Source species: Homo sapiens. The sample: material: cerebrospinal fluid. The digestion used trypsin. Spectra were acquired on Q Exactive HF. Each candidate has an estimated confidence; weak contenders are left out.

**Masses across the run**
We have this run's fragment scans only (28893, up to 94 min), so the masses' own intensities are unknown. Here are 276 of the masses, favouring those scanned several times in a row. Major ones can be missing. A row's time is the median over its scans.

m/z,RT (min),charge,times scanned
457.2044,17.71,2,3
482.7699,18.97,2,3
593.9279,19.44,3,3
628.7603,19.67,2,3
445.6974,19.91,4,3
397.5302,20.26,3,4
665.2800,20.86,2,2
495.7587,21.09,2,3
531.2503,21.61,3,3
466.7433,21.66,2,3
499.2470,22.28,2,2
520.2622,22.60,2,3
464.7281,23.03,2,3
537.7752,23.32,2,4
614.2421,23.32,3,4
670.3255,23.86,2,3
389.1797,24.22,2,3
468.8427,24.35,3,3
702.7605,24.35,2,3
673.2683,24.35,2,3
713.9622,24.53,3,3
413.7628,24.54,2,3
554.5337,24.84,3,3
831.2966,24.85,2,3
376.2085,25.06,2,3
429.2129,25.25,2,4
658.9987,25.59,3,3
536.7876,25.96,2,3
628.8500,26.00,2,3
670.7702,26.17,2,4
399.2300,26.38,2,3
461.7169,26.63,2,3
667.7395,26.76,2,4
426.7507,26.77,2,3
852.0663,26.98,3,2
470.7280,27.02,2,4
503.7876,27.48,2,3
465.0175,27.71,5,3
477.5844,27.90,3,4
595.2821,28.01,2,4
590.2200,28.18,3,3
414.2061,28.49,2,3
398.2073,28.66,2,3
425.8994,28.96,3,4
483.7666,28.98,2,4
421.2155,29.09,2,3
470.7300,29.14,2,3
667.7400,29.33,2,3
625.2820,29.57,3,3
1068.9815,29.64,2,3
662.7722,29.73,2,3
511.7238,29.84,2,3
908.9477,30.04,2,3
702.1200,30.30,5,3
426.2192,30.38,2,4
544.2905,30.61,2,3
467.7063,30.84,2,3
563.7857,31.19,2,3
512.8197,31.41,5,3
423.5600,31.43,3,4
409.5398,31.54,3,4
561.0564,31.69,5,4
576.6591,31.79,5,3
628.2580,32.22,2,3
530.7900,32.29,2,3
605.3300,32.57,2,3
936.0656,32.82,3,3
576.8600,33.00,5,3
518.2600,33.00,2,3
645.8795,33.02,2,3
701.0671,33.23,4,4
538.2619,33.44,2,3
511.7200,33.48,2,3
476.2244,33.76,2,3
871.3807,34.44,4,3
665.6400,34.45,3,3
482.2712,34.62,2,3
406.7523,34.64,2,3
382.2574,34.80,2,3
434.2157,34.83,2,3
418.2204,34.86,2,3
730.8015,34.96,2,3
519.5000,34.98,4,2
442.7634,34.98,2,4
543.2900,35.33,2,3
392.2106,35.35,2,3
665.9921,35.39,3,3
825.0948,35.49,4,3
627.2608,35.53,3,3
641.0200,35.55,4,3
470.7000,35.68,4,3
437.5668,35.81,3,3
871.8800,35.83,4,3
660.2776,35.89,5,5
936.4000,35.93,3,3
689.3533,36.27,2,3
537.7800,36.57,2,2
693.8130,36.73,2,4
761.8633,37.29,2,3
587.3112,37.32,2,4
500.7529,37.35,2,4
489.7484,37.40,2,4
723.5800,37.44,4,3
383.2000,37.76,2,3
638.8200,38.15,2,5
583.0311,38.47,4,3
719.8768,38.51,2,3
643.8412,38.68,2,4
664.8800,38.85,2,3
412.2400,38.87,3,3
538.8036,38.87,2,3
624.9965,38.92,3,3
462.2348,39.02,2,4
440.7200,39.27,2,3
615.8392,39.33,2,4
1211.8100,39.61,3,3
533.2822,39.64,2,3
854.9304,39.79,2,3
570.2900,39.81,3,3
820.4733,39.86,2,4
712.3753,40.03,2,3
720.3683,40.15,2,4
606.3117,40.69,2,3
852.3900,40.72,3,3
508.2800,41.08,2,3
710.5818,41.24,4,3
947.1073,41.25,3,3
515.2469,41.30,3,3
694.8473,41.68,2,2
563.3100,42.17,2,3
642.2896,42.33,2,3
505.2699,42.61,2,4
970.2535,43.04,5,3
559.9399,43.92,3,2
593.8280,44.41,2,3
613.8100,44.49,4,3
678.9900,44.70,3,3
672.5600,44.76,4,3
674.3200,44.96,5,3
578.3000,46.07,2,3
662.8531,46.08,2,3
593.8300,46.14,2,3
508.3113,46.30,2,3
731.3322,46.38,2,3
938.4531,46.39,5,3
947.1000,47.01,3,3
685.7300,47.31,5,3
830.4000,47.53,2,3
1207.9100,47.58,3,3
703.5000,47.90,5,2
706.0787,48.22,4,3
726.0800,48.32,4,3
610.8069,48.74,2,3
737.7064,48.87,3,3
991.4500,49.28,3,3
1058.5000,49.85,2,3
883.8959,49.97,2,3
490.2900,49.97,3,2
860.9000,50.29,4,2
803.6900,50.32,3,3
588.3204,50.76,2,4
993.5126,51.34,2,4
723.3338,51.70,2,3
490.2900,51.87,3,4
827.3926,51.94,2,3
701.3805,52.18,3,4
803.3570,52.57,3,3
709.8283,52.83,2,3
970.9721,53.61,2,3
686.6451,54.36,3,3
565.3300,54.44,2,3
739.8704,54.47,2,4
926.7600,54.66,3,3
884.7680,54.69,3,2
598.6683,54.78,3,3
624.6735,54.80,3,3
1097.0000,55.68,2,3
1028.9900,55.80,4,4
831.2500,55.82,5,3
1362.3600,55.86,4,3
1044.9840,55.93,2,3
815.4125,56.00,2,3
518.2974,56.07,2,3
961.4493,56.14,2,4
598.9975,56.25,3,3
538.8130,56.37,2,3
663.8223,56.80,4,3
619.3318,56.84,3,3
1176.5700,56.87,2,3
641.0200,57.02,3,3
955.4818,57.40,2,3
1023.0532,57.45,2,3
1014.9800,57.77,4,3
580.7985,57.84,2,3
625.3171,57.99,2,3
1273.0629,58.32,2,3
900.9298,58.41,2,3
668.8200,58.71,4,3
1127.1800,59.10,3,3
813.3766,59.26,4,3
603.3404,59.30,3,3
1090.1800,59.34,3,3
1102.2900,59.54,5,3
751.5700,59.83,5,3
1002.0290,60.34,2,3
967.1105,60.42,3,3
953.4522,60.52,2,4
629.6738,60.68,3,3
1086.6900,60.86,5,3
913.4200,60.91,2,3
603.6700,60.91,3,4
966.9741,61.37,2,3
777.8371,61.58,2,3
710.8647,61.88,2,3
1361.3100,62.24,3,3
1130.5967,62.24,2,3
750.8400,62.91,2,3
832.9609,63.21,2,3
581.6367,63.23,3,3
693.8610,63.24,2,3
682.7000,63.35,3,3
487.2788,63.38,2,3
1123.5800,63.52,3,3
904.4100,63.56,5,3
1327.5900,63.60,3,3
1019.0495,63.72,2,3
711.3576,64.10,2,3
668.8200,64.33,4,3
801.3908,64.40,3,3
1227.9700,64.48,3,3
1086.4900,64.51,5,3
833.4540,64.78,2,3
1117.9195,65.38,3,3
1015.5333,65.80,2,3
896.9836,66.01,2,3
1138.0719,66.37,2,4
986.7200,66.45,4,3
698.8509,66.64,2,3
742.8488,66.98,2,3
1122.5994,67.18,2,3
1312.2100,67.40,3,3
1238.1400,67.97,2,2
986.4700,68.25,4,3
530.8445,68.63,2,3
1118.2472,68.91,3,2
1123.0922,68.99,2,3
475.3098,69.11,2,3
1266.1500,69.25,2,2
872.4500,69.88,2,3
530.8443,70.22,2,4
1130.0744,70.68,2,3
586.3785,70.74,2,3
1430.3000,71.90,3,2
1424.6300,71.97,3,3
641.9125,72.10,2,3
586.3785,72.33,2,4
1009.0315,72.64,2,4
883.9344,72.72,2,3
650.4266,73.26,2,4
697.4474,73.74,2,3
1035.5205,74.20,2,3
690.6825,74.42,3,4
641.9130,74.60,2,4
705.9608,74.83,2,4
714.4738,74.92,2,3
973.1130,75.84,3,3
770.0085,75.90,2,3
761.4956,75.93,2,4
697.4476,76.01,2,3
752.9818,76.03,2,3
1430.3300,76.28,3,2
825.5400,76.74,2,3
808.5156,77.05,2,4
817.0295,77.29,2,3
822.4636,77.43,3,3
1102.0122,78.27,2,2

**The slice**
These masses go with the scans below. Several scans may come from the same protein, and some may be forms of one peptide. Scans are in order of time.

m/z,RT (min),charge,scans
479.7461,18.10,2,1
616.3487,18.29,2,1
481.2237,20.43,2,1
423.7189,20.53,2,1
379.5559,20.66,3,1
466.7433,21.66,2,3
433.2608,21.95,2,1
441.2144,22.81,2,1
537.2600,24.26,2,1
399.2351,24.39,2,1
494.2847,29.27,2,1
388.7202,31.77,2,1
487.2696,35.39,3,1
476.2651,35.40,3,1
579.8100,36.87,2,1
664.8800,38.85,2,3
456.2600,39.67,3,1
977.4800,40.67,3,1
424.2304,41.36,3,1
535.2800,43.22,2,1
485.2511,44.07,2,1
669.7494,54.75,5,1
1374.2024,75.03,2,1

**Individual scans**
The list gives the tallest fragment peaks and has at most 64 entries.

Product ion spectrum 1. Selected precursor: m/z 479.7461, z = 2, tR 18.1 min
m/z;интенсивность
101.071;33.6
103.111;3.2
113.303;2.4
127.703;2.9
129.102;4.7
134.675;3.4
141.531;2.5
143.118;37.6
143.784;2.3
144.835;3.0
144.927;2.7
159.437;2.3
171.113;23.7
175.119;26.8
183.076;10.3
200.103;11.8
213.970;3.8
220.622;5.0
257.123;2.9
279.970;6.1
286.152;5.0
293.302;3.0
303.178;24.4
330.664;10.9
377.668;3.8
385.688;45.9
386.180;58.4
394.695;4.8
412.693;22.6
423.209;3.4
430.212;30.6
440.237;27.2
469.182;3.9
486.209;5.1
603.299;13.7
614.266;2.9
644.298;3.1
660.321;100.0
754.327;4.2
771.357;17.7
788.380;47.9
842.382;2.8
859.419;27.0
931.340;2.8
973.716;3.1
Fragment assignments: y1 +R 175.119 | y2 +Q 303.178 | y3 +H 440.237 | y4 +Y 603.299 | y5 +G 660.321 | y5^2+ 330.664 | y6 +Q 788.380 | y6^2+ 394.695 | y7 +A 859.419 | y7^2+ 430.212 | b2 +VA 171.113 | y2-NH3 286.152 | y3-NH3 423.209 | y6-NH3 771.357 | y6-NH3^2+ 386.180 | a2 143.118 | internal-AQ 200.103 | internal-AQG 257.123 | internal-QGYH 486.209 | imm. Q 101.071
Proposed peptides:
1. VAQGYHQR [0.99]
From: Sodium/potassium/calcium exchanger 2 (SLC24A2, Q9UI40)

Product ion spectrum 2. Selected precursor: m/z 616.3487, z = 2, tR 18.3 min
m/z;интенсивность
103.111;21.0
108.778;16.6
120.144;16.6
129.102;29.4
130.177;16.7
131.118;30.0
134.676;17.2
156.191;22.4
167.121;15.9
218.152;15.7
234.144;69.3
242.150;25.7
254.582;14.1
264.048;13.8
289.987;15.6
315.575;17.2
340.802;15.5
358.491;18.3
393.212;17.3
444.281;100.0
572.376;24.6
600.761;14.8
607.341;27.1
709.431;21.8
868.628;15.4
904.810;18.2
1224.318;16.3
Fragment assignments: y2 +SK 234.144 | y4 +PL 444.281 | y5 +K 572.376 | y6 +H 709.431 | b2 +LQ 242.150 | y1-H2O 129.102 | parent-H2O^2+ 607.341
Proposed peptides:
1. LQGSHHKPLSK [0.99]
From: Prosaposin receptor GPR37 (GPR37, O15354)

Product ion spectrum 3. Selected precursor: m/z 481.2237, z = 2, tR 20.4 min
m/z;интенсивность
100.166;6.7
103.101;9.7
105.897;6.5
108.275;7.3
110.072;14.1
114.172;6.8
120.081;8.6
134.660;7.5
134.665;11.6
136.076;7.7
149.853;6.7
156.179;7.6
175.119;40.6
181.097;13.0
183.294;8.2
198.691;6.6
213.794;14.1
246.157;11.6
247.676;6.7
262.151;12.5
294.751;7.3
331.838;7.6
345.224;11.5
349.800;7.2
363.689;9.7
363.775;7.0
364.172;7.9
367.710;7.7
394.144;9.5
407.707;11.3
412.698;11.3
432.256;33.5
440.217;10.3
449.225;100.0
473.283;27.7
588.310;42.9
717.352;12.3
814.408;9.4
Fragment assignments: y1 +R 175.119 | y2 +A 246.157 | y3 +V 345.224 | y4 +Q 473.283 | y5 +D 588.310 | y6 +E 717.352 | y7 +P 814.408 | y7^2+ 407.707 | b2-CH4SO 181.097 | parent-CH4SO^2+ 449.225
Proposed peptides:
1. M(ox)PEDQVAR [0.99]
From: Neurofascin (NFASC, O94856)

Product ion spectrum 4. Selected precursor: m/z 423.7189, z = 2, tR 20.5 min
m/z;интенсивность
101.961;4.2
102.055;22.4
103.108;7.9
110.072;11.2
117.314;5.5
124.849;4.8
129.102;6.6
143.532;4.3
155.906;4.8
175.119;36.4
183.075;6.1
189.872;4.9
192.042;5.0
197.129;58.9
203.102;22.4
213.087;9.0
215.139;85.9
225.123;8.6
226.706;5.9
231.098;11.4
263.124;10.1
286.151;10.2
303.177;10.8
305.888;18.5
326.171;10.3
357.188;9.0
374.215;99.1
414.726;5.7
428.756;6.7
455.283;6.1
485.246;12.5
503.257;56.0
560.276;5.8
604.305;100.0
Fragment assignments: y1 +R 175.119 | y2 +Q 303.177 | y3 +A 374.215 | y4 +E 503.257 | y5 +T 604.305 | y2-NH3 286.151 | y3-NH3 357.188 | y4-H2O 485.246 | b2-H2O 225.123 | b3-H2O 326.171 | a1 102.055 | a2 215.139 | internal-TE-CO 203.102 | internal-TE-H2O 213.087 | internal-TE 231.098
Proposed peptides:
1. ELTEAQR [0.99]
From: Retinoic acid receptor responder protein 2 (RARRES2, Q99969)

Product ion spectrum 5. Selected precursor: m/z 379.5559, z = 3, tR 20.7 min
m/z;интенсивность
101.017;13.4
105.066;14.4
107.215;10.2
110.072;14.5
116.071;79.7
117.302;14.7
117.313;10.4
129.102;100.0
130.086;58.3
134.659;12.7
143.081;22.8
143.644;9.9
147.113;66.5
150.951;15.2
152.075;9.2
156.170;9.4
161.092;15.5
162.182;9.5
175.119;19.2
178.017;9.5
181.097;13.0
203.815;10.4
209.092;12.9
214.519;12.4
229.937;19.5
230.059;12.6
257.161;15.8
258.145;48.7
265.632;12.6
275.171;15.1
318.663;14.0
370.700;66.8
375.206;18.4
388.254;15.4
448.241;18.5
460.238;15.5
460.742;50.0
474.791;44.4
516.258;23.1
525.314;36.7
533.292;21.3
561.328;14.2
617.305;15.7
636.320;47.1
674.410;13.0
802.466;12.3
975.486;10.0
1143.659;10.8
Fragment assignments: y1 +K 147.113 | y2 +Q 275.171 | y3 +I 388.254 | y8^2+ 474.791 | y9^2+ +T 525.314 | b6 636.320 | b6^2+ 318.663 | b7^2+ +I 375.206 | y1-H2O 129.102 | y1-NH3 130.086 | y2-H2O 257.161 | y2-NH3 258.145 | a2 161.092 | internal-GRPH 448.241 | imm. H 110.072
Proposed peptides:
1. STGRPHIIQK [0.98]
From: Disintegrin and metalloproteinase domain-containing protein 23 (ADAM23, O75077)

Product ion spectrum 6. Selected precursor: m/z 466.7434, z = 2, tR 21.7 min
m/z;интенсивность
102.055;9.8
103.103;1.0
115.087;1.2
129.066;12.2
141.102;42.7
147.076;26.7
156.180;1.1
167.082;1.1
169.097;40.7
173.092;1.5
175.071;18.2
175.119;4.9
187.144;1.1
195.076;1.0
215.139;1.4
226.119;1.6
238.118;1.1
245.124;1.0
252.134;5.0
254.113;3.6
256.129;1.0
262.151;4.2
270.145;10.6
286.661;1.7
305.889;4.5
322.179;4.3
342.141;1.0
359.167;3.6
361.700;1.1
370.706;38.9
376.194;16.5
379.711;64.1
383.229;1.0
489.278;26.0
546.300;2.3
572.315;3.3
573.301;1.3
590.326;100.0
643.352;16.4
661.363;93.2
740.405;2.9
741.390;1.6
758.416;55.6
Fragment assignments: y1 +R 175.119 | y4 +ADK 489.278 | y5 +T 590.326 | y6 +A 661.363 | y7 +P 758.416 | y7^2+ 379.711 | b2 +SS 175.071 | y5-H2O 572.315 | y5-NH3 573.301 | y5-H2O^2+ 286.661 | y6-H2O 643.352 | y6-H2O^2+ 322.179 | y7-H2O 740.405 | y7-NH3 741.390 | y7-H2O^2+ 370.706 | b3-H2O 254.113 | a2 147.076 | internal-PA-CO 141.102 | internal-PA 169.097 | internal-AT 173.092 | internal-SPA-H2O 238.118 | internal-PAT-H2O 252.134 | internal-SPA 256.129 | internal-PAT 270.145
Proposed peptides:
1. SSPATADKR [0.99]
From: Protein Shroom3 (SHROOM3, Q8TF72)

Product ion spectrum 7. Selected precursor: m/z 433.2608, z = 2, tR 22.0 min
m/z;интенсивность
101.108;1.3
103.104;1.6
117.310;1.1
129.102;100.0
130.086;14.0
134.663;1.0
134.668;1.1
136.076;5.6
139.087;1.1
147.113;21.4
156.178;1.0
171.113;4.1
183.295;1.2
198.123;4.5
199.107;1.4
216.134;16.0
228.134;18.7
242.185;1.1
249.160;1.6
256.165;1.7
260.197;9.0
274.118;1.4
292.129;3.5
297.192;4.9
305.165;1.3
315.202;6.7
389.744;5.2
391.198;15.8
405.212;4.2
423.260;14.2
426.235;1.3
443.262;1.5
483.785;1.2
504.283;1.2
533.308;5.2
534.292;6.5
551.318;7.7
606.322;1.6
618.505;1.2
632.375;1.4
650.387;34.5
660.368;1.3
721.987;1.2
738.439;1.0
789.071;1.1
Fragment assignments: y1 +K 147.113 | y2 +L 260.197 | y3 +Y 423.260 | y4 +Q 551.318 | y5 +V 650.387 | y6^2+ +K 389.744 | b2 +SK 216.134 | b3 +V 315.202 | b4 +Q 443.262 | b5 +Y 606.322 | y1-H2O 129.102 | y1-NH3 130.086 | y2-H2O 242.185 | y4-H2O 533.308 | y4-NH3 534.292 | b2-H2O 198.123 | b2-NH3 199.107 | b3-H2O 297.192 | b4-NH3 426.235 | internal-VQ 228.134 | internal-QY 292.129 | internal-VQY 391.198 | internal-QYL 405.212 | internal-VQYL 504.283 | imm. K 101.108 | imm. Y 136.076
Proposed peptides:
1. SKVQYLK [0.99]
From: Chitinase-3-like protein 1 (CHI3L1, P36222)

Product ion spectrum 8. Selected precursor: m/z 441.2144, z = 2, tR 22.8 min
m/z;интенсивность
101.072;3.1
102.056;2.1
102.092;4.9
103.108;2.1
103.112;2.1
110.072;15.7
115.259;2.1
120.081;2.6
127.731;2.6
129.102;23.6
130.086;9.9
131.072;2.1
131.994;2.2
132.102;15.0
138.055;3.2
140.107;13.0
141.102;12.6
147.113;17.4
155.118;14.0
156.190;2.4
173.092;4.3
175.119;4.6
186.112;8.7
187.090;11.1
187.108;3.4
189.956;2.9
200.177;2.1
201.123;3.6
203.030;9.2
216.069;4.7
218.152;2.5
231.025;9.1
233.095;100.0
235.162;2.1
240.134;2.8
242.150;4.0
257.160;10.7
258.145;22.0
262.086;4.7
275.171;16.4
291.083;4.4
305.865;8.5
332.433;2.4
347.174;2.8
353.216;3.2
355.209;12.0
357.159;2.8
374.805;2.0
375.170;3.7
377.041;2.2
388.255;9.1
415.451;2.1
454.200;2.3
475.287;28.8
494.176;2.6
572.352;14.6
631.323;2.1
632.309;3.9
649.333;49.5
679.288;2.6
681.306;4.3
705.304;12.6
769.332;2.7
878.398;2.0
Fragment assignments: y1 +K 147.113 | y2 +Q 275.171 | y3 +I 388.255 | y5 +NM(ox) 649.333 | b2 +TM 233.095 | b4 +NM(ox) 494.176 | y1-H2O 129.102 | y1-NH3 130.086 | y2-H2O 257.160 | y2-NH3 258.145 | y5-NH3 632.309 | internal-IQ 242.150 | internal-NM(ox) 262.086 | internal-NM(ox)I 375.170 | imm. Q 101.072
Proposed peptides:
1. TMNM(ox)IQK [0.99]
From: Spindle and kinetochore-associated protein 2 (SKA2, Q8WVK7)

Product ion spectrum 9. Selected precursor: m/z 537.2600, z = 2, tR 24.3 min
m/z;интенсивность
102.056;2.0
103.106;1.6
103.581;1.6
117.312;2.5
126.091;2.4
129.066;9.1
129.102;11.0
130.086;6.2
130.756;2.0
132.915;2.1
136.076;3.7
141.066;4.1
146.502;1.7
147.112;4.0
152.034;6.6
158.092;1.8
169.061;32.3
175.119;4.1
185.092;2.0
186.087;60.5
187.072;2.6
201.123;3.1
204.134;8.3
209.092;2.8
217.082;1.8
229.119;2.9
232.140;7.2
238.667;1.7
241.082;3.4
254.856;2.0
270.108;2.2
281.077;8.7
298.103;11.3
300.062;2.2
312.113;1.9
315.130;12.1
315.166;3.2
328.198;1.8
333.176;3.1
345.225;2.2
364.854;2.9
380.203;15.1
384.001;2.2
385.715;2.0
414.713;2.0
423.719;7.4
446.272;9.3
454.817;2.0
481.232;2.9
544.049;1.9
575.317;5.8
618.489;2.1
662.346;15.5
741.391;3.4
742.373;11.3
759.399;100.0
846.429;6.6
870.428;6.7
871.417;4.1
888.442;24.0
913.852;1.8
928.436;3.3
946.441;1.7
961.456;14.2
Fragment assignments: y1 +R 175.119 | y2 +G 232.140 | y3 +L 345.225 | y4 +T 446.272 | y5 +E 575.317 | y6 +S 662.346 | y7 +P 759.399 | y7^2+ 380.203 | y8 +E 888.442 | b2 +GQ 186.087 | b3 +E 315.130 | y3-NH3 328.198 | y7-H2O 741.391 | y7-NH3 742.373 | y8-H2O 870.428 | y8-NH3 871.417 | b2-NH3 169.061 | b3-NH3 298.103 | a2 158.092 | internal-PS 185.092 | internal-SE 217.082 | imm. E 102.056
Proposed peptides:
1. GQEPSETLGR [0.90]
From: Prosaposin receptor GPR37 (GPR37, O15354)
Likely interfering peptide: LDELRDEGK [z=2] - y1 147.112 | y2 204.134 | b2 229.119 | y3 333.176 | y7 846.429 | b8 928.436 | y8 961.456

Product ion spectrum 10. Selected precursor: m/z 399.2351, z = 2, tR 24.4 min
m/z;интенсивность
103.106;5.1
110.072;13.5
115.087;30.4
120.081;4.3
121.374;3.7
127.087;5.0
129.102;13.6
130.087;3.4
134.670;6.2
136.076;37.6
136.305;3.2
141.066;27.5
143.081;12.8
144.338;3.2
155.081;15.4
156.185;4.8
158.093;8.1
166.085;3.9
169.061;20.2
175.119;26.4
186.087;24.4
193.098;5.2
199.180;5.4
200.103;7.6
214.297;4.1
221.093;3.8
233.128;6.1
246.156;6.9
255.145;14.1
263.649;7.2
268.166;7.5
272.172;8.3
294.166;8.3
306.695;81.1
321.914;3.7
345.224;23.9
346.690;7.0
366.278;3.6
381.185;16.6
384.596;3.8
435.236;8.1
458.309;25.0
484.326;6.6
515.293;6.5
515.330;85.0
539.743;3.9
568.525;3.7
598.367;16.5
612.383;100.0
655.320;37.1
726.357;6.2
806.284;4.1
Fragment assignments: y1 +R 175.119 | y2 +A 246.156 | y3 +V 345.224 | y4 +L 458.309 | y5 +G 515.330 | y6 +P 612.383 | y6^2+ 306.695 | b2 +AN 186.087 | b2-NH3 169.061 | b5-H2O 435.236 | a2 158.093 | a3 255.145 | internal-PG-CO 127.087 | internal-PG 155.081 | internal-PGL 268.166
Proposed peptides:
1. ANPGLVAR [0.99]
From: Lipopolysaccharide-binding protein (LBP, P18428)

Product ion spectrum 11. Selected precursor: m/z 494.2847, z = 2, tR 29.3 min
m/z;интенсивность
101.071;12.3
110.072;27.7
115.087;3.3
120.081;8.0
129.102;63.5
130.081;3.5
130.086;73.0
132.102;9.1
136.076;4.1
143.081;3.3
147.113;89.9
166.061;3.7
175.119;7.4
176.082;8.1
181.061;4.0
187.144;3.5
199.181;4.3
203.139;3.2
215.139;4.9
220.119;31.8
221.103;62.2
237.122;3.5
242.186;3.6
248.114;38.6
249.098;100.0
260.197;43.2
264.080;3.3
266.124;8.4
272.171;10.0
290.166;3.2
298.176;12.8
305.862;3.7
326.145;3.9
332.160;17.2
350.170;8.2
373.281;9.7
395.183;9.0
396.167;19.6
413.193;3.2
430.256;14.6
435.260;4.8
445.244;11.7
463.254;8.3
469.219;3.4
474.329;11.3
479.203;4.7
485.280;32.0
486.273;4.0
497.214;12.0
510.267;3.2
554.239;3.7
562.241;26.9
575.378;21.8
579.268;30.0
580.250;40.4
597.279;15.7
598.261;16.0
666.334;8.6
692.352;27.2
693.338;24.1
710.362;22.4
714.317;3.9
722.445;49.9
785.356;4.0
Fragment assignments: y1 +K 147.113 | y2 +I 260.197 | y3 +L 373.281 | y4 +T 474.329 | y5 +T 575.378 | y6 +F 722.445 | y7^2+ +H 430.256 | b2 +QH 266.124 | b3 +F 413.193 | y1-H2O 129.102 | y1-NH3 130.086 | y2-H2O 242.186 | b2-H2O 248.114 | b2-NH3 249.098 | b3-H2O 395.183 | b3-NH3 396.167 | b4-NH3 497.214 | b5-H2O 597.279 | b5-NH3 598.261 | b6-H2O 710.362 | a1 101.071 | parent-H2O^2+ 485.280 | internal-TL-CO 187.144 | internal-TL 215.139 | internal-FTT-H2O 332.160 | internal-FTT 350.170 | internal-FTTL 463.254 | imm. H 110.072 | imm. F 120.081
Proposed peptides:
1. QHFTTLIK [0.99]
From: Chitinase-3-like protein 1 (CHI3L1, P36222)

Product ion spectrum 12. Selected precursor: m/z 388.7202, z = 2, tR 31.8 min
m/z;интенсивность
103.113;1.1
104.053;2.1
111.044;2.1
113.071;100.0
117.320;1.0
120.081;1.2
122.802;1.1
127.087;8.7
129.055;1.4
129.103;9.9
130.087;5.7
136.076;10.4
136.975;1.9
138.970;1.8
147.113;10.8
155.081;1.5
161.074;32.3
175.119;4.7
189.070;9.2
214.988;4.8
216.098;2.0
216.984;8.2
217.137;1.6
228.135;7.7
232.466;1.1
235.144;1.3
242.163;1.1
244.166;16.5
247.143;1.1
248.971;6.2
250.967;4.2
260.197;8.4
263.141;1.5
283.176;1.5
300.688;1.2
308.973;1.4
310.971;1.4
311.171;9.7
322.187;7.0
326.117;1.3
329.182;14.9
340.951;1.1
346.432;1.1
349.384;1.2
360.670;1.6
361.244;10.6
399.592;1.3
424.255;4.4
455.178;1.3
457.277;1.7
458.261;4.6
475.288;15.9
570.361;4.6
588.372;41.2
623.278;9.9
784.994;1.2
Fragment assignments: y1 +K 147.113 | y2 +L 260.197 | y3 +T 361.244 | y4 +N 475.288 | y5 +L 588.372 | b2 +GM 189.070 | y1-H2O 129.103 | y1-NH3 130.087 | y4-H2O 457.277 | y4-NH3 458.261 | y5-H2O 570.361 | a2 161.074 | internal-LNT-H2O 311.171 | internal-LNT 329.182 | imm. M 104.053
Proposed peptides:
1. GMLNTLK [0.99]
From: Chitinase-3-like protein 1 (CHI3L1, P36222)

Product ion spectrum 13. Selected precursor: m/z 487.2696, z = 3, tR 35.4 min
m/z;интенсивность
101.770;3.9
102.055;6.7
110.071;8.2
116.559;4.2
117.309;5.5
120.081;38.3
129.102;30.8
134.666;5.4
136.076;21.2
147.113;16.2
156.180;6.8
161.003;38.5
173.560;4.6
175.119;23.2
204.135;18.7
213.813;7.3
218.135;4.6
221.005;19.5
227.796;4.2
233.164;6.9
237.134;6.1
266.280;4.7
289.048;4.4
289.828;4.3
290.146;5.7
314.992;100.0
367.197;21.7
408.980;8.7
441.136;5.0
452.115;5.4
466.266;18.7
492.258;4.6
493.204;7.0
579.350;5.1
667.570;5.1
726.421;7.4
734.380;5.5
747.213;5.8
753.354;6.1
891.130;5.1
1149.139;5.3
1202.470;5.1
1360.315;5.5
Fragment assignments: y1 +K 147.113 | y2 +G 204.135 | y3 +Y 367.197 | y4 +V 466.266 | y5 +L 579.350 | y6 +F 726.421 | b4 492.258 | b6 +EL 734.380 | y1-H2O 129.102 | internal-PEHE 493.204 | internal-PEHELF 753.354 | imm. E 102.055 | imm. H 110.071 | imm. F 120.081 | imm. Y 136.076
Proposed peptides:
1. KPEHELFLVYGK [0.99]
From: Prolow-density lipoprotein receptor-related protein 1 (LRP1, Q07954)

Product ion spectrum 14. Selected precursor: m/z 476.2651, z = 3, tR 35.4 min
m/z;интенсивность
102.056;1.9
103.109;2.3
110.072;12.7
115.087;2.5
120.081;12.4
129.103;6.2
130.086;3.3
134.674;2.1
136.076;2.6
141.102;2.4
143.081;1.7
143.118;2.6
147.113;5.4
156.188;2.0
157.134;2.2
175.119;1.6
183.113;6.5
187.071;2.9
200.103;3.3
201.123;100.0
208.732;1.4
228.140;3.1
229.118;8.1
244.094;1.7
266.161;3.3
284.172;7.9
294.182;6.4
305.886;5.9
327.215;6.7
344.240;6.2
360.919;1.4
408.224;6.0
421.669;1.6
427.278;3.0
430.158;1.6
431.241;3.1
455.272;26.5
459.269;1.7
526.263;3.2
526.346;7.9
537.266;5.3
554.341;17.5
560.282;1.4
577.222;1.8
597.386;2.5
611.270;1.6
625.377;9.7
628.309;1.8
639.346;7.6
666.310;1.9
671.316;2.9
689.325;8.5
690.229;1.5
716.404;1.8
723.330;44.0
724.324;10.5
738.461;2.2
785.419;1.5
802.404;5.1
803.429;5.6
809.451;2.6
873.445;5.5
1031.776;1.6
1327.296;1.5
Fragment assignments: y1 +K 147.113 | y2 +H 284.172 | y3 +F 431.241 | y4 +E 560.282 | y5 +E 689.325 | y6 +L 802.404 | y7 +A 873.445 | b3 +RGL 327.215 | b4 +Q 455.272 | b4^2+ 228.140 | b5 +V 554.341 | b6 +A 625.377 | b7 +L 738.461 | y1-H2O 129.103 | y1-NH3 130.086 | y2-H2O 266.161 | y5-H2O 671.316 | a4 427.278 | a5 526.346 | a6 597.386 | imm. E 102.056 | imm. H 110.072 | imm. F 120.081
Proposed peptides:
1. RGLQVALEEFHK [0.99]
From: Retinoic acid receptor responder protein 2 (RARRES2, Q99969)

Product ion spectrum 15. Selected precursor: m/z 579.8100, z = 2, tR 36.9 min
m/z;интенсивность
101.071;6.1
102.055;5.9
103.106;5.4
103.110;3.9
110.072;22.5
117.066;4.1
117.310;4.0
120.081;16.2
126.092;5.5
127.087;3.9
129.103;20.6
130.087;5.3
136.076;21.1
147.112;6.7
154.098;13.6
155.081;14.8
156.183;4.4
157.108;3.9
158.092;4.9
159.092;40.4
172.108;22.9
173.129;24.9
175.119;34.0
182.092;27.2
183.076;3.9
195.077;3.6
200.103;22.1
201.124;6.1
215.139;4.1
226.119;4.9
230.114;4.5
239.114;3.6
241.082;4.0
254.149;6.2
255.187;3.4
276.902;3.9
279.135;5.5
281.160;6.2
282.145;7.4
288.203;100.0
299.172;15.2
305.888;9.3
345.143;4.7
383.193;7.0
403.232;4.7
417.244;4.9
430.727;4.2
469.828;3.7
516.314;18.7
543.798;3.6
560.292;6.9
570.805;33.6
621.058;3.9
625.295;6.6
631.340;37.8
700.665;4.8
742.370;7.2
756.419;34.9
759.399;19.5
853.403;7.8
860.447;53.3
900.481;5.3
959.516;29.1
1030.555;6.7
Fragment assignments: y1 +R 175.119 | y2 +L 288.203 | y3 +D 403.232 | y4 +L 516.314 | y5 +D 631.340 | y6 +Q 759.399 | y7 +T 860.447 | y7^2+ 430.727 | y8 +V 959.516 | y9 +A 1030.555 | b2 +QA 200.103 | b3 +V 299.172 | y1-H2O 157.108 | y1-NH3 158.092 | y6-NH3 742.370 | b2-H2O 182.092 | b2-NH3 183.076 | b3-H2O 281.160 | b3-NH3 282.145 | b4-NH3 383.193 | b6-H2O 625.295 | b8-H2O 853.403 | a1 101.071 | a2 172.108 | parent-H2O^2+ 570.805 | internal-VT-CO 173.129 | internal-VT 201.124 | internal-TQ 230.114 | internal-TQD 345.143
Proposed peptides:
1. QAVTQDLDLR [0.99]
From: Reelin (RELN, P78509)

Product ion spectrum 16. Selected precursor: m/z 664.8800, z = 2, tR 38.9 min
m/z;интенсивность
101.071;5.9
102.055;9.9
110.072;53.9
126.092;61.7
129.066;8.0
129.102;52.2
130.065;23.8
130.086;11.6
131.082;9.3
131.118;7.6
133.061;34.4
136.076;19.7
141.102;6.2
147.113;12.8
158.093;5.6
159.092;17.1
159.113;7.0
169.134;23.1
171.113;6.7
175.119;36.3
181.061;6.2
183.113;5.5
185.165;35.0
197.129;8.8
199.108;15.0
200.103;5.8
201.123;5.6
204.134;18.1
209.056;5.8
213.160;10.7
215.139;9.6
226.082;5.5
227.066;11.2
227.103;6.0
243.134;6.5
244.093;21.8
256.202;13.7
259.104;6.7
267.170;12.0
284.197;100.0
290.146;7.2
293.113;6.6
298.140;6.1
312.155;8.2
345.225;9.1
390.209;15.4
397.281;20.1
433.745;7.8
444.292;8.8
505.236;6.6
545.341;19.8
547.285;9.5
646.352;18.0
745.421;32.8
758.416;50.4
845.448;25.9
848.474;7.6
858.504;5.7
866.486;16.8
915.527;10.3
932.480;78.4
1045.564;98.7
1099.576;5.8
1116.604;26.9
Fragment assignments: y1 +R 175.119 | y5 547.285 | y6 +V 646.352 | y7 +V 745.421 | y8 +I 858.504 | y9 +G 915.527 | y11 +SN 1116.604 | b2 +VI 213.160 | y1-NH3 158.093 | y11-NH3 1099.576 | a2 185.165 | imm. E 102.055
Proposed peptides:
1. VISNGIVVSGVER [0.99]
From: Reelin (RELN, P78509)

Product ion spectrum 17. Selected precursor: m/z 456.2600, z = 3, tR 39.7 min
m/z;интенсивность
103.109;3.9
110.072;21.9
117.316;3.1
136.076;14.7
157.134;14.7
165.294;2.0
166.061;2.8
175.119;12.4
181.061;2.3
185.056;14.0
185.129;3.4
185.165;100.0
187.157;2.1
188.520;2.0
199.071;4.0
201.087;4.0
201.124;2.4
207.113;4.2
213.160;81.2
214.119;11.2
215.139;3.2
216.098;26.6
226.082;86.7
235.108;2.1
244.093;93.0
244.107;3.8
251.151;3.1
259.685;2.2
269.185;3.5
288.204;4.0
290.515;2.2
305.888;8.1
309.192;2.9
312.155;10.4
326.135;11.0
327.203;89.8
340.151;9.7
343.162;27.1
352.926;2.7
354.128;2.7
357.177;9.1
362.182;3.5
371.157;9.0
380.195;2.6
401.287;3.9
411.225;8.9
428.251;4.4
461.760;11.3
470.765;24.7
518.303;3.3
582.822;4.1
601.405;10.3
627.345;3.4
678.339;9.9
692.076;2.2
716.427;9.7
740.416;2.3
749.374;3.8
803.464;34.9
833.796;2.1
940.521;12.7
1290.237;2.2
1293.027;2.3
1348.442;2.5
Fragment assignments: y1 +R 175.119 | y2 +L 288.204 | y3 +I 401.287 | y5 +SI 601.405 | y6 +D 716.427 | y7 +S 803.464 | y8 +H 940.521 | y8^2+ 470.765 | y11^2+ +AEI 627.345 | b2 +LA 185.129 | y8-H2O^2+ 461.760 | y9-H2O^2+ 518.303 | y10-H2O^2+ 582.822 | a2 157.134 | imm. H 110.072
Proposed peptides:
1. LAEIHSDSIILR [0.99]
From: Reelin (RELN, P78509)

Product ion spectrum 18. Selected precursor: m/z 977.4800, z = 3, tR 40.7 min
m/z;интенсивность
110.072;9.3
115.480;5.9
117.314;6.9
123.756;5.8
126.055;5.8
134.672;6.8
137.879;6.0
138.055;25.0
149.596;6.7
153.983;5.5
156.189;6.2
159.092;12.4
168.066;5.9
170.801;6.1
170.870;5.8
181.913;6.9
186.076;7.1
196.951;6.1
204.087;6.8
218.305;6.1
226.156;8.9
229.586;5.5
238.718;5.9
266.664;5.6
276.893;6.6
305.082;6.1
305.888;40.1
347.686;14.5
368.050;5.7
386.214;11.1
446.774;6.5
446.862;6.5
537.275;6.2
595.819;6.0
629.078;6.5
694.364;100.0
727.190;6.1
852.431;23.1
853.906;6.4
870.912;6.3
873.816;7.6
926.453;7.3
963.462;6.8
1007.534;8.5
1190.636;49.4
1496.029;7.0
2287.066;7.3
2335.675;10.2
Fragment assignments: y3 +PNR 386.214 | y6 +PPN 694.364 | y6^2+ 347.686 | y8 +SA 852.431 | y11 +PLQ 1190.636 | y11^2+ 595.819 | b10 1007.534 | b16^2+ 870.912 | y9-NH3 963.462 | internal-PK 226.156 | imm. W 159.092
Proposed peptides:
1. ANGNPKPTVQWM(ox)VN(deam)GEPLQSAPPNPNR [0.55]
From: Neurofascin (NFASC, O94856), if the peptide is right

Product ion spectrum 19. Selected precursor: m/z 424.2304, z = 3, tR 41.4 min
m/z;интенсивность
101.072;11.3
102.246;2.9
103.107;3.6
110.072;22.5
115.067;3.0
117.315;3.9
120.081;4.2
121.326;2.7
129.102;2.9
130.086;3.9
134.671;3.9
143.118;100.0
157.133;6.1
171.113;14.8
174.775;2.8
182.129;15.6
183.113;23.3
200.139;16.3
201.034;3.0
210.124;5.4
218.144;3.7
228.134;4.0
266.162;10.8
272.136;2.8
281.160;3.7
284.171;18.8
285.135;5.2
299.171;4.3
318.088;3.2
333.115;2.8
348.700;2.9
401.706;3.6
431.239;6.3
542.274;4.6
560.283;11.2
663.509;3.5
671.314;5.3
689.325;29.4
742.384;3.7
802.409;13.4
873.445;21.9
Against scan 14, this peptide measures about 156.10 Da lighter. The peaks in common include that scan's y2, y3, y4, y5, y6 and y7. Moved by the same mass: that scan's b3 to 171.113 (b2 here), b4 to 299.171 (b3 here).
Fragment assignments: y2 +HK 284.171 | y3 +F 431.239 | y4 +E 560.283 | y5 +E 689.325 | y6 +L 802.409 | y6^2+ 401.706 | y7 +A 873.445 | b2 +GL 171.113 | b3 +Q 299.171 | y1-H2O 129.102 | y1-NH3 130.086 | y2-H2O 266.162 | y4-H2O 542.274 | y5-H2O 671.314 | b3-H2O 281.160 | a2 143.118 | internal-QV-CO 200.139 | internal-QV 228.134 | internal-FH 285.135 | imm. Q 101.072 | imm. H 110.072 | imm. F 120.081
Proposed peptides:
1. GLQVALEEFHK [0.99]
From: Retinoic acid receptor responder protein 2 (RARRES2, Q99969)

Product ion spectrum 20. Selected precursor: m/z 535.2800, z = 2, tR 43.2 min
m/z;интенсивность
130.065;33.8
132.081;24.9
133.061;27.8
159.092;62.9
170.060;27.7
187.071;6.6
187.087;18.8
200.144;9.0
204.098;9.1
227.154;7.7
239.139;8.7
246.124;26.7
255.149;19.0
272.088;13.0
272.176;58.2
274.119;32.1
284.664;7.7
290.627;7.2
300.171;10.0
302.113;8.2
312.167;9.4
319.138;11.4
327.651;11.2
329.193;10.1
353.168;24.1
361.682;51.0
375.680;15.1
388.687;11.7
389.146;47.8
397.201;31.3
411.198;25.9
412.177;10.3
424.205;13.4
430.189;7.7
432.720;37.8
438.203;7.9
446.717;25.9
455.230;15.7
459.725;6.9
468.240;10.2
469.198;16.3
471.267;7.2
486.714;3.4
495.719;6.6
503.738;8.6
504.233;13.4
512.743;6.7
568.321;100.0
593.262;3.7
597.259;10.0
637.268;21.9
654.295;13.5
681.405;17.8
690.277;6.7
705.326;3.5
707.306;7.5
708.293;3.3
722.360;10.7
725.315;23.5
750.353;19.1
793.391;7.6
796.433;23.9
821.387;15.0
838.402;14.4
Fragment assignments: y3 +PGR 329.193 | y5 +AA 471.267 | y6 +P 568.321 | y6^2+ 284.664 | y7 +L 681.405 | y8 +D 796.433 | b2 +SW 274.119 | b3 +D 389.146 | b8 838.402 | y3-NH3 312.167 | a2 246.124 | imm. W 159.092
Proposed peptides:
1. SWDLPAAPGR [0.99]
From: Prosaposin receptor GPR37 (GPR37, O15354)

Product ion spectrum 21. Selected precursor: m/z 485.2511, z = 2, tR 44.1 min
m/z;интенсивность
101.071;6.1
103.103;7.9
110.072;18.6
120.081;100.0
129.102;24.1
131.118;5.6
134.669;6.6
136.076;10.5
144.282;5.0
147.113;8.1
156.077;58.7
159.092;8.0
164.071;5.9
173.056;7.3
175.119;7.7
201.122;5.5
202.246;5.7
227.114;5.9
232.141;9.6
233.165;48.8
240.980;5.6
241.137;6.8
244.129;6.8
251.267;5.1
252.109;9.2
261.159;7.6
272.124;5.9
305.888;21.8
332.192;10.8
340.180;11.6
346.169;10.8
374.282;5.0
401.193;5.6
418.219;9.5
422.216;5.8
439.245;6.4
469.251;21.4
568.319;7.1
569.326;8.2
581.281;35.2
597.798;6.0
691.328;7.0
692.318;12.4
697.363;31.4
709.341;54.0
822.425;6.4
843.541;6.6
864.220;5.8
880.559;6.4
Fragment assignments: y1 +R 175.119 | y2 +G 232.141 | y3 +W 418.219 | y4 +Y 581.281 | y5 +Q 709.341 | y6 +L 822.425 | b2 +FL 261.159 | y3-NH3 401.193 | y5-NH3 692.318 | a2 233.165 | imm. Q 101.071 | imm. F 120.081 | imm. Y 136.076 | imm. W 159.092
Proposed peptides:
1. FLQYWGR [0.99]
From: Reelin (RELN, P78509)

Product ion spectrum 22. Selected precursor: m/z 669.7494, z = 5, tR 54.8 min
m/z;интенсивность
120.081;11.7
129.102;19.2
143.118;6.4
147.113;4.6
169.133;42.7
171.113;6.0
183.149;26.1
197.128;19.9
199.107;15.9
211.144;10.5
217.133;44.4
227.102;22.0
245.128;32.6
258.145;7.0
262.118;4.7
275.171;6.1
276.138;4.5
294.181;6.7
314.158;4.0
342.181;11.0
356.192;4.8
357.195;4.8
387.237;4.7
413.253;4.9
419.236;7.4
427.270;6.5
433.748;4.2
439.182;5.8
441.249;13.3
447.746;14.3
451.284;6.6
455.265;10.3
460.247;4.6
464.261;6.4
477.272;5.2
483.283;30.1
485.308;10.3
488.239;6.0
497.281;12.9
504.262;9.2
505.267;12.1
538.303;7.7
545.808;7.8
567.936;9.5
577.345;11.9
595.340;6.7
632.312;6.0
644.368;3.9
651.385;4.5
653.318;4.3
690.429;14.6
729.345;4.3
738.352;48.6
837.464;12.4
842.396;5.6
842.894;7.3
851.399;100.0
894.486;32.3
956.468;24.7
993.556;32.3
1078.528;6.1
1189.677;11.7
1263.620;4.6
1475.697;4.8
Fragment assignments: none
Proposed peptides: no peptide assigned

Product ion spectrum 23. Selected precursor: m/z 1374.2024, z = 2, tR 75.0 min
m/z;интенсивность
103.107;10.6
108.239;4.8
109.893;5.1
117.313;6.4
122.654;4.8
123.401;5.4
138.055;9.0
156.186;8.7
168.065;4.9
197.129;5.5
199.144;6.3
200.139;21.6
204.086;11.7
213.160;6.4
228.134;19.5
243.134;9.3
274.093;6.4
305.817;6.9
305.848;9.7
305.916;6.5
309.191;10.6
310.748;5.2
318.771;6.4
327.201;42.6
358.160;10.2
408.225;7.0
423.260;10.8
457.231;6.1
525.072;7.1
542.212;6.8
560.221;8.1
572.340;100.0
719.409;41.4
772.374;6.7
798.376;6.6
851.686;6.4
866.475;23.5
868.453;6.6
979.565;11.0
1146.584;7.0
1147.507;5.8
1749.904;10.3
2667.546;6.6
Fragment assignments: y6 572.340 | y7 +F 719.409 | y8 +F 866.475 | y9 +L 979.565 | b2 +QV 228.134 | b3 +V 327.201 | b3-H2O 309.191 | b4-NH3 423.260 | a2 200.139 | internal-PV 197.129 | internal-VV 199.144 | internal-VL 213.160 | internal-LE 243.134 | internal-LED 358.160 | internal-LFF 408.225 | internal-VLED 457.231
Proposed peptides:
1. QVVLEDSLDPVDTGNWLFFPGATVK [0.90]
From: Reelin (RELN, P78509)

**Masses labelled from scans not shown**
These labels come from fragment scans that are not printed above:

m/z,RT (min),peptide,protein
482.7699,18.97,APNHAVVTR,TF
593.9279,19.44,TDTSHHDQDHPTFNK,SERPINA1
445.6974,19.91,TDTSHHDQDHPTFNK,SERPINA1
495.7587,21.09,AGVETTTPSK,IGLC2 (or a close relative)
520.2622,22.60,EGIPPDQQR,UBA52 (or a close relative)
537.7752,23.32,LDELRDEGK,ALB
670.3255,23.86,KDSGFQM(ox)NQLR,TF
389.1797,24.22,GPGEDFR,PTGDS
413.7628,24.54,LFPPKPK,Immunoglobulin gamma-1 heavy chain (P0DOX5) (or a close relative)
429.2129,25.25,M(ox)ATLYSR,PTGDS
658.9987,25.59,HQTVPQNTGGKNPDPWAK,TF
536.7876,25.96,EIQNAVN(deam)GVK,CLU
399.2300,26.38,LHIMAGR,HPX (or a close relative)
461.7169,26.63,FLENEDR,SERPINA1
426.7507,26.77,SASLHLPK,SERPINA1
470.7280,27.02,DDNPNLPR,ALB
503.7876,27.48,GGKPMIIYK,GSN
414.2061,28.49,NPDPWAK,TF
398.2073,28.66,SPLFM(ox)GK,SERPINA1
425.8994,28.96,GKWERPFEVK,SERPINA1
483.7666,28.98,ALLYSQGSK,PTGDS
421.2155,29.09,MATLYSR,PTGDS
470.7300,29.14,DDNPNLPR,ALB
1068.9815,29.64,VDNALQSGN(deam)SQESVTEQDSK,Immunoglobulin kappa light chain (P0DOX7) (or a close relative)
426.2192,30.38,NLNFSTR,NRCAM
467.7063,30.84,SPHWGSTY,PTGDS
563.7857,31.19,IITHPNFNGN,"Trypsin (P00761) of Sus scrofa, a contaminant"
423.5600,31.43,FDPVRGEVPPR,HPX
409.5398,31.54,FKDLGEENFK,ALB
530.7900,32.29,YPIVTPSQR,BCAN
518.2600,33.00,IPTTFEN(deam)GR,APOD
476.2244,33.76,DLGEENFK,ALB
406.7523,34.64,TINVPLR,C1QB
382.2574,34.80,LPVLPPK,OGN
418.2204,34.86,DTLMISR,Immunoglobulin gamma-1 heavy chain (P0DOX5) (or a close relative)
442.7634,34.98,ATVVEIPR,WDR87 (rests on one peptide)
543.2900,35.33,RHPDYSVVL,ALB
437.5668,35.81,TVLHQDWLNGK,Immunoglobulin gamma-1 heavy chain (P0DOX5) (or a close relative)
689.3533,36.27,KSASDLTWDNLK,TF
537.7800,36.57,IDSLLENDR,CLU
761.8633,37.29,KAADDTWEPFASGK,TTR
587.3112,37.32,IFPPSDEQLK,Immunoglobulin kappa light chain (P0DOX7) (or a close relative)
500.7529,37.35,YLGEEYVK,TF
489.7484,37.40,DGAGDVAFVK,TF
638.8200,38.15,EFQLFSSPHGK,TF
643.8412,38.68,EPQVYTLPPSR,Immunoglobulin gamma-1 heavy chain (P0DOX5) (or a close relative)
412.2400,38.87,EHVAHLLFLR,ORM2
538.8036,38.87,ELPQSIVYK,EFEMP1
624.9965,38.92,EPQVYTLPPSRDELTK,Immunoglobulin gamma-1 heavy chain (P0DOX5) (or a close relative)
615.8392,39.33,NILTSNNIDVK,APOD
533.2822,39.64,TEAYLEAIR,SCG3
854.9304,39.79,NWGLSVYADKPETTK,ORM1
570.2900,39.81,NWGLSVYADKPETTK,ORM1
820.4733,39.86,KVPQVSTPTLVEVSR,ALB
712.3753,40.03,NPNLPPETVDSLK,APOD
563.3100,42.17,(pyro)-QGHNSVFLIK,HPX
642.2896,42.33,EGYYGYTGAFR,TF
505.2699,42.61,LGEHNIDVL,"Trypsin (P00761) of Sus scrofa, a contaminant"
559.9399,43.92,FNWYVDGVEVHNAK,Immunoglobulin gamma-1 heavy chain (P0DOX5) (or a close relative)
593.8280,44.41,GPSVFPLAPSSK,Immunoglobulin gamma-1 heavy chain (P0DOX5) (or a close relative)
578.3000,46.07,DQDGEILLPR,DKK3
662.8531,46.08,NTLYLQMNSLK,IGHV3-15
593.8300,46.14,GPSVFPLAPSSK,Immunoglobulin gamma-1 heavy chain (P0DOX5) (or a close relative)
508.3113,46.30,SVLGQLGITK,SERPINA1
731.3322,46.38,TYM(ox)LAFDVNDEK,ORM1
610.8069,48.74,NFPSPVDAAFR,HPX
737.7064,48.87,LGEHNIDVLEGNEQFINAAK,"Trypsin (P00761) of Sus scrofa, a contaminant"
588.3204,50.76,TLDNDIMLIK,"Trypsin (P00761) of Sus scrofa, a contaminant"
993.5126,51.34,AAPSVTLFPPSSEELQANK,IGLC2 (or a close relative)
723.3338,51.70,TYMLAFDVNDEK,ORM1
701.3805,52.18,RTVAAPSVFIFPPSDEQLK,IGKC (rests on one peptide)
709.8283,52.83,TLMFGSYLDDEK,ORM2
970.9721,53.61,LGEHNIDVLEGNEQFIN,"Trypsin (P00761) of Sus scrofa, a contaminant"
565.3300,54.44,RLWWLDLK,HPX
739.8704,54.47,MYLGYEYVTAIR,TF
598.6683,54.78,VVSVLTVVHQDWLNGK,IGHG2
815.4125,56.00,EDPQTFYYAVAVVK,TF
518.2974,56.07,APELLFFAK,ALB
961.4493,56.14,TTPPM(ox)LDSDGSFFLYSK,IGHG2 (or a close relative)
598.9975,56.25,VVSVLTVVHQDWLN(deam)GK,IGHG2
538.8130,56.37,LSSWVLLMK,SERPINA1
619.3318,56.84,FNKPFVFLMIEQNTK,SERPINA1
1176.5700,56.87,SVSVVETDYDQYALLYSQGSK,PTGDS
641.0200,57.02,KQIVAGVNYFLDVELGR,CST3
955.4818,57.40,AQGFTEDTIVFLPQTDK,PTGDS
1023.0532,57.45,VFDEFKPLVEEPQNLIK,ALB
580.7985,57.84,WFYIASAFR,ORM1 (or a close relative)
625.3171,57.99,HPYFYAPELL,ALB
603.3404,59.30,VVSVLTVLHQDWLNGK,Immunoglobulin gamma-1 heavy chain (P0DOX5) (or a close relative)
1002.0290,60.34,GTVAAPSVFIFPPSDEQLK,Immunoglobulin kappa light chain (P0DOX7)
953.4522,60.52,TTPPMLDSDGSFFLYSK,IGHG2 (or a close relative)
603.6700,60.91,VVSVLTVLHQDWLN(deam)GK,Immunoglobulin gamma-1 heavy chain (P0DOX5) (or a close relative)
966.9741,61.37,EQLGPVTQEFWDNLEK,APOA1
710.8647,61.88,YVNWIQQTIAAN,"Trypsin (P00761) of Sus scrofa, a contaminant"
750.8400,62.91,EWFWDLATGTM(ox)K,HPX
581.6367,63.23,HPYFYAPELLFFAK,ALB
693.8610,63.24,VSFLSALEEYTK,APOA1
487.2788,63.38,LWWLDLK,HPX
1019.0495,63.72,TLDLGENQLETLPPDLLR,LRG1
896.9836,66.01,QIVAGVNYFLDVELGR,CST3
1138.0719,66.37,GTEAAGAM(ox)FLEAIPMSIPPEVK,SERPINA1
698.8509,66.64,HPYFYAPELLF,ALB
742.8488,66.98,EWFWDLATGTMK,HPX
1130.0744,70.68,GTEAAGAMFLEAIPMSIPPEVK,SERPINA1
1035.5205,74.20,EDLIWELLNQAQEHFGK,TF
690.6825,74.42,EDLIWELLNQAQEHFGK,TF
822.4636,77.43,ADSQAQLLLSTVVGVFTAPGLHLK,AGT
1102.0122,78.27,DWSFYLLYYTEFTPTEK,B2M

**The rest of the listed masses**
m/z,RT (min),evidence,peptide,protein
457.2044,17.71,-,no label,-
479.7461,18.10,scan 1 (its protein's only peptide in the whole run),VAQGYHQR,SLC24A2 (rests on one peptide)
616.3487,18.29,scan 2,LQGSHHKPLSK,GPR37
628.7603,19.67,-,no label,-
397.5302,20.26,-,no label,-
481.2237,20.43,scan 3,M(ox)PEDQVAR,NFASC
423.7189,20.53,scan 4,ELTEAQR,RARRES2
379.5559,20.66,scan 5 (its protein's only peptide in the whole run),STGRPHIIQK,ADAM23 (rests on one peptide)
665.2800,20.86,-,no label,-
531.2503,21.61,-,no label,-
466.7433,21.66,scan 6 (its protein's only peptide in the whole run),SSPATADKR,SHROOM3 (rests on one peptide)
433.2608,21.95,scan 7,SKVQYLK,CHI3L1
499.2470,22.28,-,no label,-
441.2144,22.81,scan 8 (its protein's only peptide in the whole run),TMNM(ox)IQK,SKA2 (rests on one peptide)
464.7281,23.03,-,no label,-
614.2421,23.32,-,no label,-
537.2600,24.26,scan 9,GQEPSETLGR,GPR37
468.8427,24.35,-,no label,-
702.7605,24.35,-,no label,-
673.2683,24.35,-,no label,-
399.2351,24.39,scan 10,ANPGLVAR,LBP
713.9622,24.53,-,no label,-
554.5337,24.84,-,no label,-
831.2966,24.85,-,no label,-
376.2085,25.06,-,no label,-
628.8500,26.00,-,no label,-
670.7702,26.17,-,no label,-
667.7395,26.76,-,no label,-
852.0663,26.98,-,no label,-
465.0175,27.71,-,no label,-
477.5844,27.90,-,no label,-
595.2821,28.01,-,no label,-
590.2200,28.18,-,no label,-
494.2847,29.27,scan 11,QHFTTLIK,CHI3L1
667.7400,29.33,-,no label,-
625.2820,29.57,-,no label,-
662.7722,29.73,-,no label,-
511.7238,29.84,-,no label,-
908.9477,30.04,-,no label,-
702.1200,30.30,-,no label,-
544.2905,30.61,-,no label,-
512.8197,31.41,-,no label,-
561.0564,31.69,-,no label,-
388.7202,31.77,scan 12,GMLNTLK,CHI3L1
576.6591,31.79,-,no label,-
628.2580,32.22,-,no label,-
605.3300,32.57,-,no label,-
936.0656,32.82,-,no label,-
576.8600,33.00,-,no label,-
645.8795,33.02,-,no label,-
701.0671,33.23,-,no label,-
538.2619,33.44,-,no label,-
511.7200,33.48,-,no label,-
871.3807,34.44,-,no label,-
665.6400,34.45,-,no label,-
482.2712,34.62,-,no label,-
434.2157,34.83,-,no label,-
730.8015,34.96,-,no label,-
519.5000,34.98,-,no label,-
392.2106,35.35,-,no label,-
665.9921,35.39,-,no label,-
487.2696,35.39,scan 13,KPEHELFLVYGK,LRP1
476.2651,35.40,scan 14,RGLQVALEEFHK,RARRES2
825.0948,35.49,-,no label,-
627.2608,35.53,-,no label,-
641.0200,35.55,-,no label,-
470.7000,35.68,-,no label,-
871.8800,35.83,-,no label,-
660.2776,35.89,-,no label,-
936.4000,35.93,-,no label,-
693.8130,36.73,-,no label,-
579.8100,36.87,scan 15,QAVTQDLDLR,RELN
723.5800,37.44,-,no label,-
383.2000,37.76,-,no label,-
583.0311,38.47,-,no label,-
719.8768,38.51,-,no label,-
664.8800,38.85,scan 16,VISNGIVVSGVER,RELN
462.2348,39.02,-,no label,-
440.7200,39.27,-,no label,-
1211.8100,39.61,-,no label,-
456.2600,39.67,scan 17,LAEIHSDSIILR,RELN
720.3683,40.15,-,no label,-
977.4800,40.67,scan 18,ANGNPKPTVQWM(ox)VN(deam)GEPLQSAPPNPNR (uncertain),"NFASC, if the peptide is right"
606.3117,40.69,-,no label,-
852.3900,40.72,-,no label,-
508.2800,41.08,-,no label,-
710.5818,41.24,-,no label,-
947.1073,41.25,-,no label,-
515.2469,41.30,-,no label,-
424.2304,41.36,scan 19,GLQVALEEFHK,RARRES2
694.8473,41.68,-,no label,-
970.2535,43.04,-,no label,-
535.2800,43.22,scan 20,SWDLPAAPGR,GPR37
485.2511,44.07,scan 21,FLQYWGR,RELN
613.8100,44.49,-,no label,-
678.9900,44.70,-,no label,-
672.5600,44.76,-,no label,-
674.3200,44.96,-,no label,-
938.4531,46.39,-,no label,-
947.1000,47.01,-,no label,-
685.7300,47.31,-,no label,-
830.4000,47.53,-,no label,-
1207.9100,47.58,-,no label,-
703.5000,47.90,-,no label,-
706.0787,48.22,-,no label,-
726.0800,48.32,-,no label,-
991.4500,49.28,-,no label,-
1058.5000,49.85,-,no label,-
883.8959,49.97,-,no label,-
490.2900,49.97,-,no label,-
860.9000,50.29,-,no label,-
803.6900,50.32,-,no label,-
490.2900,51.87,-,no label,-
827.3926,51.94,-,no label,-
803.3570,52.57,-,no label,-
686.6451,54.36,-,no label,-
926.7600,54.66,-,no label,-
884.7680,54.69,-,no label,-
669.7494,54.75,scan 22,no label,-
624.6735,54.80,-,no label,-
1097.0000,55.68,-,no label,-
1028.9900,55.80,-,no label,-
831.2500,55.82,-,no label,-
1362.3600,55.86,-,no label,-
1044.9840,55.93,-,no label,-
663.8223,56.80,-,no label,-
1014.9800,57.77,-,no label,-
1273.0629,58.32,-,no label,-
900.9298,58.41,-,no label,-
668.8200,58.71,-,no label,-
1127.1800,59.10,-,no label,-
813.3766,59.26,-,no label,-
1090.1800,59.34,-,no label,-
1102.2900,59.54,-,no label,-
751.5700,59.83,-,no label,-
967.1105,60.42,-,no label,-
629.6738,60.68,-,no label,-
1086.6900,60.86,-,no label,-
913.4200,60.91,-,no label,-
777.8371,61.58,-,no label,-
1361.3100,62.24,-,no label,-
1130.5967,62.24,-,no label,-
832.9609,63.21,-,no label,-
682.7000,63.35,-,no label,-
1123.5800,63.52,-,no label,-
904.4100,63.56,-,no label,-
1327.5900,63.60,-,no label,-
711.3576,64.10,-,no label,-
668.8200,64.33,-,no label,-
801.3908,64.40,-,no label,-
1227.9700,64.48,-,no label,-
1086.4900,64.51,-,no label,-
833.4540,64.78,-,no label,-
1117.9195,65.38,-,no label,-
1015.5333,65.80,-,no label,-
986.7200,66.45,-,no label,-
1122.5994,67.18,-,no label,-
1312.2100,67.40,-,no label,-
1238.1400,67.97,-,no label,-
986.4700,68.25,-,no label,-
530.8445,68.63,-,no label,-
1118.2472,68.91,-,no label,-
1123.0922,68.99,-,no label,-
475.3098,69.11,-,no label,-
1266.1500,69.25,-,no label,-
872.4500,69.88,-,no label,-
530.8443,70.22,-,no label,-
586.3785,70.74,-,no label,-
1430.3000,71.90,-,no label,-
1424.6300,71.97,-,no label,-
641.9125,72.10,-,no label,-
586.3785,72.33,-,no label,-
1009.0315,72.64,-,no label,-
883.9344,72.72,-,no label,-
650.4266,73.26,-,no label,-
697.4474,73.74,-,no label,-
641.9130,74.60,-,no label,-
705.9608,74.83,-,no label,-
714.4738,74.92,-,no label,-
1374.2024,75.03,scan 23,QVVLEDSLDPVDTGNWLFFPGATVK,RELN
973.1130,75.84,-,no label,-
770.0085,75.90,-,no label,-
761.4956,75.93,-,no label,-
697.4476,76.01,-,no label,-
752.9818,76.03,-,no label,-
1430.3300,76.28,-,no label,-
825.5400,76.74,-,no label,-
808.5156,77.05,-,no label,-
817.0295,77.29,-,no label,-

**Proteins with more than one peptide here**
- Scans 2, 9 and 20: 3 peptides of Prosaposin receptor GPR37 (GPR37, O15354). These scans cover residues 85-94, 127-136 and 189-199 of its 613 residues.
- Scans 4, 14 and 19: 3 peptides of Retinoic acid receptor responder protein 2 (RARRES2, Q99969). These scans cover residues 21-39 of its 163 residues.
- Scans 7, 11 and 12: 3 peptides of Chitinase-3-like protein 1 (CHI3L1, P36222). These scans cover residues 78-84, 148-155 and 336-342 of its 383 residues.
- Scans 15, 16, 17, 21 and 23: 5 peptides of Reelin (RELN, P78509). These scans cover residues 192-203, 357-381, 2936-2945, 2949-2955 and 3026-3038 of its 3460 residues.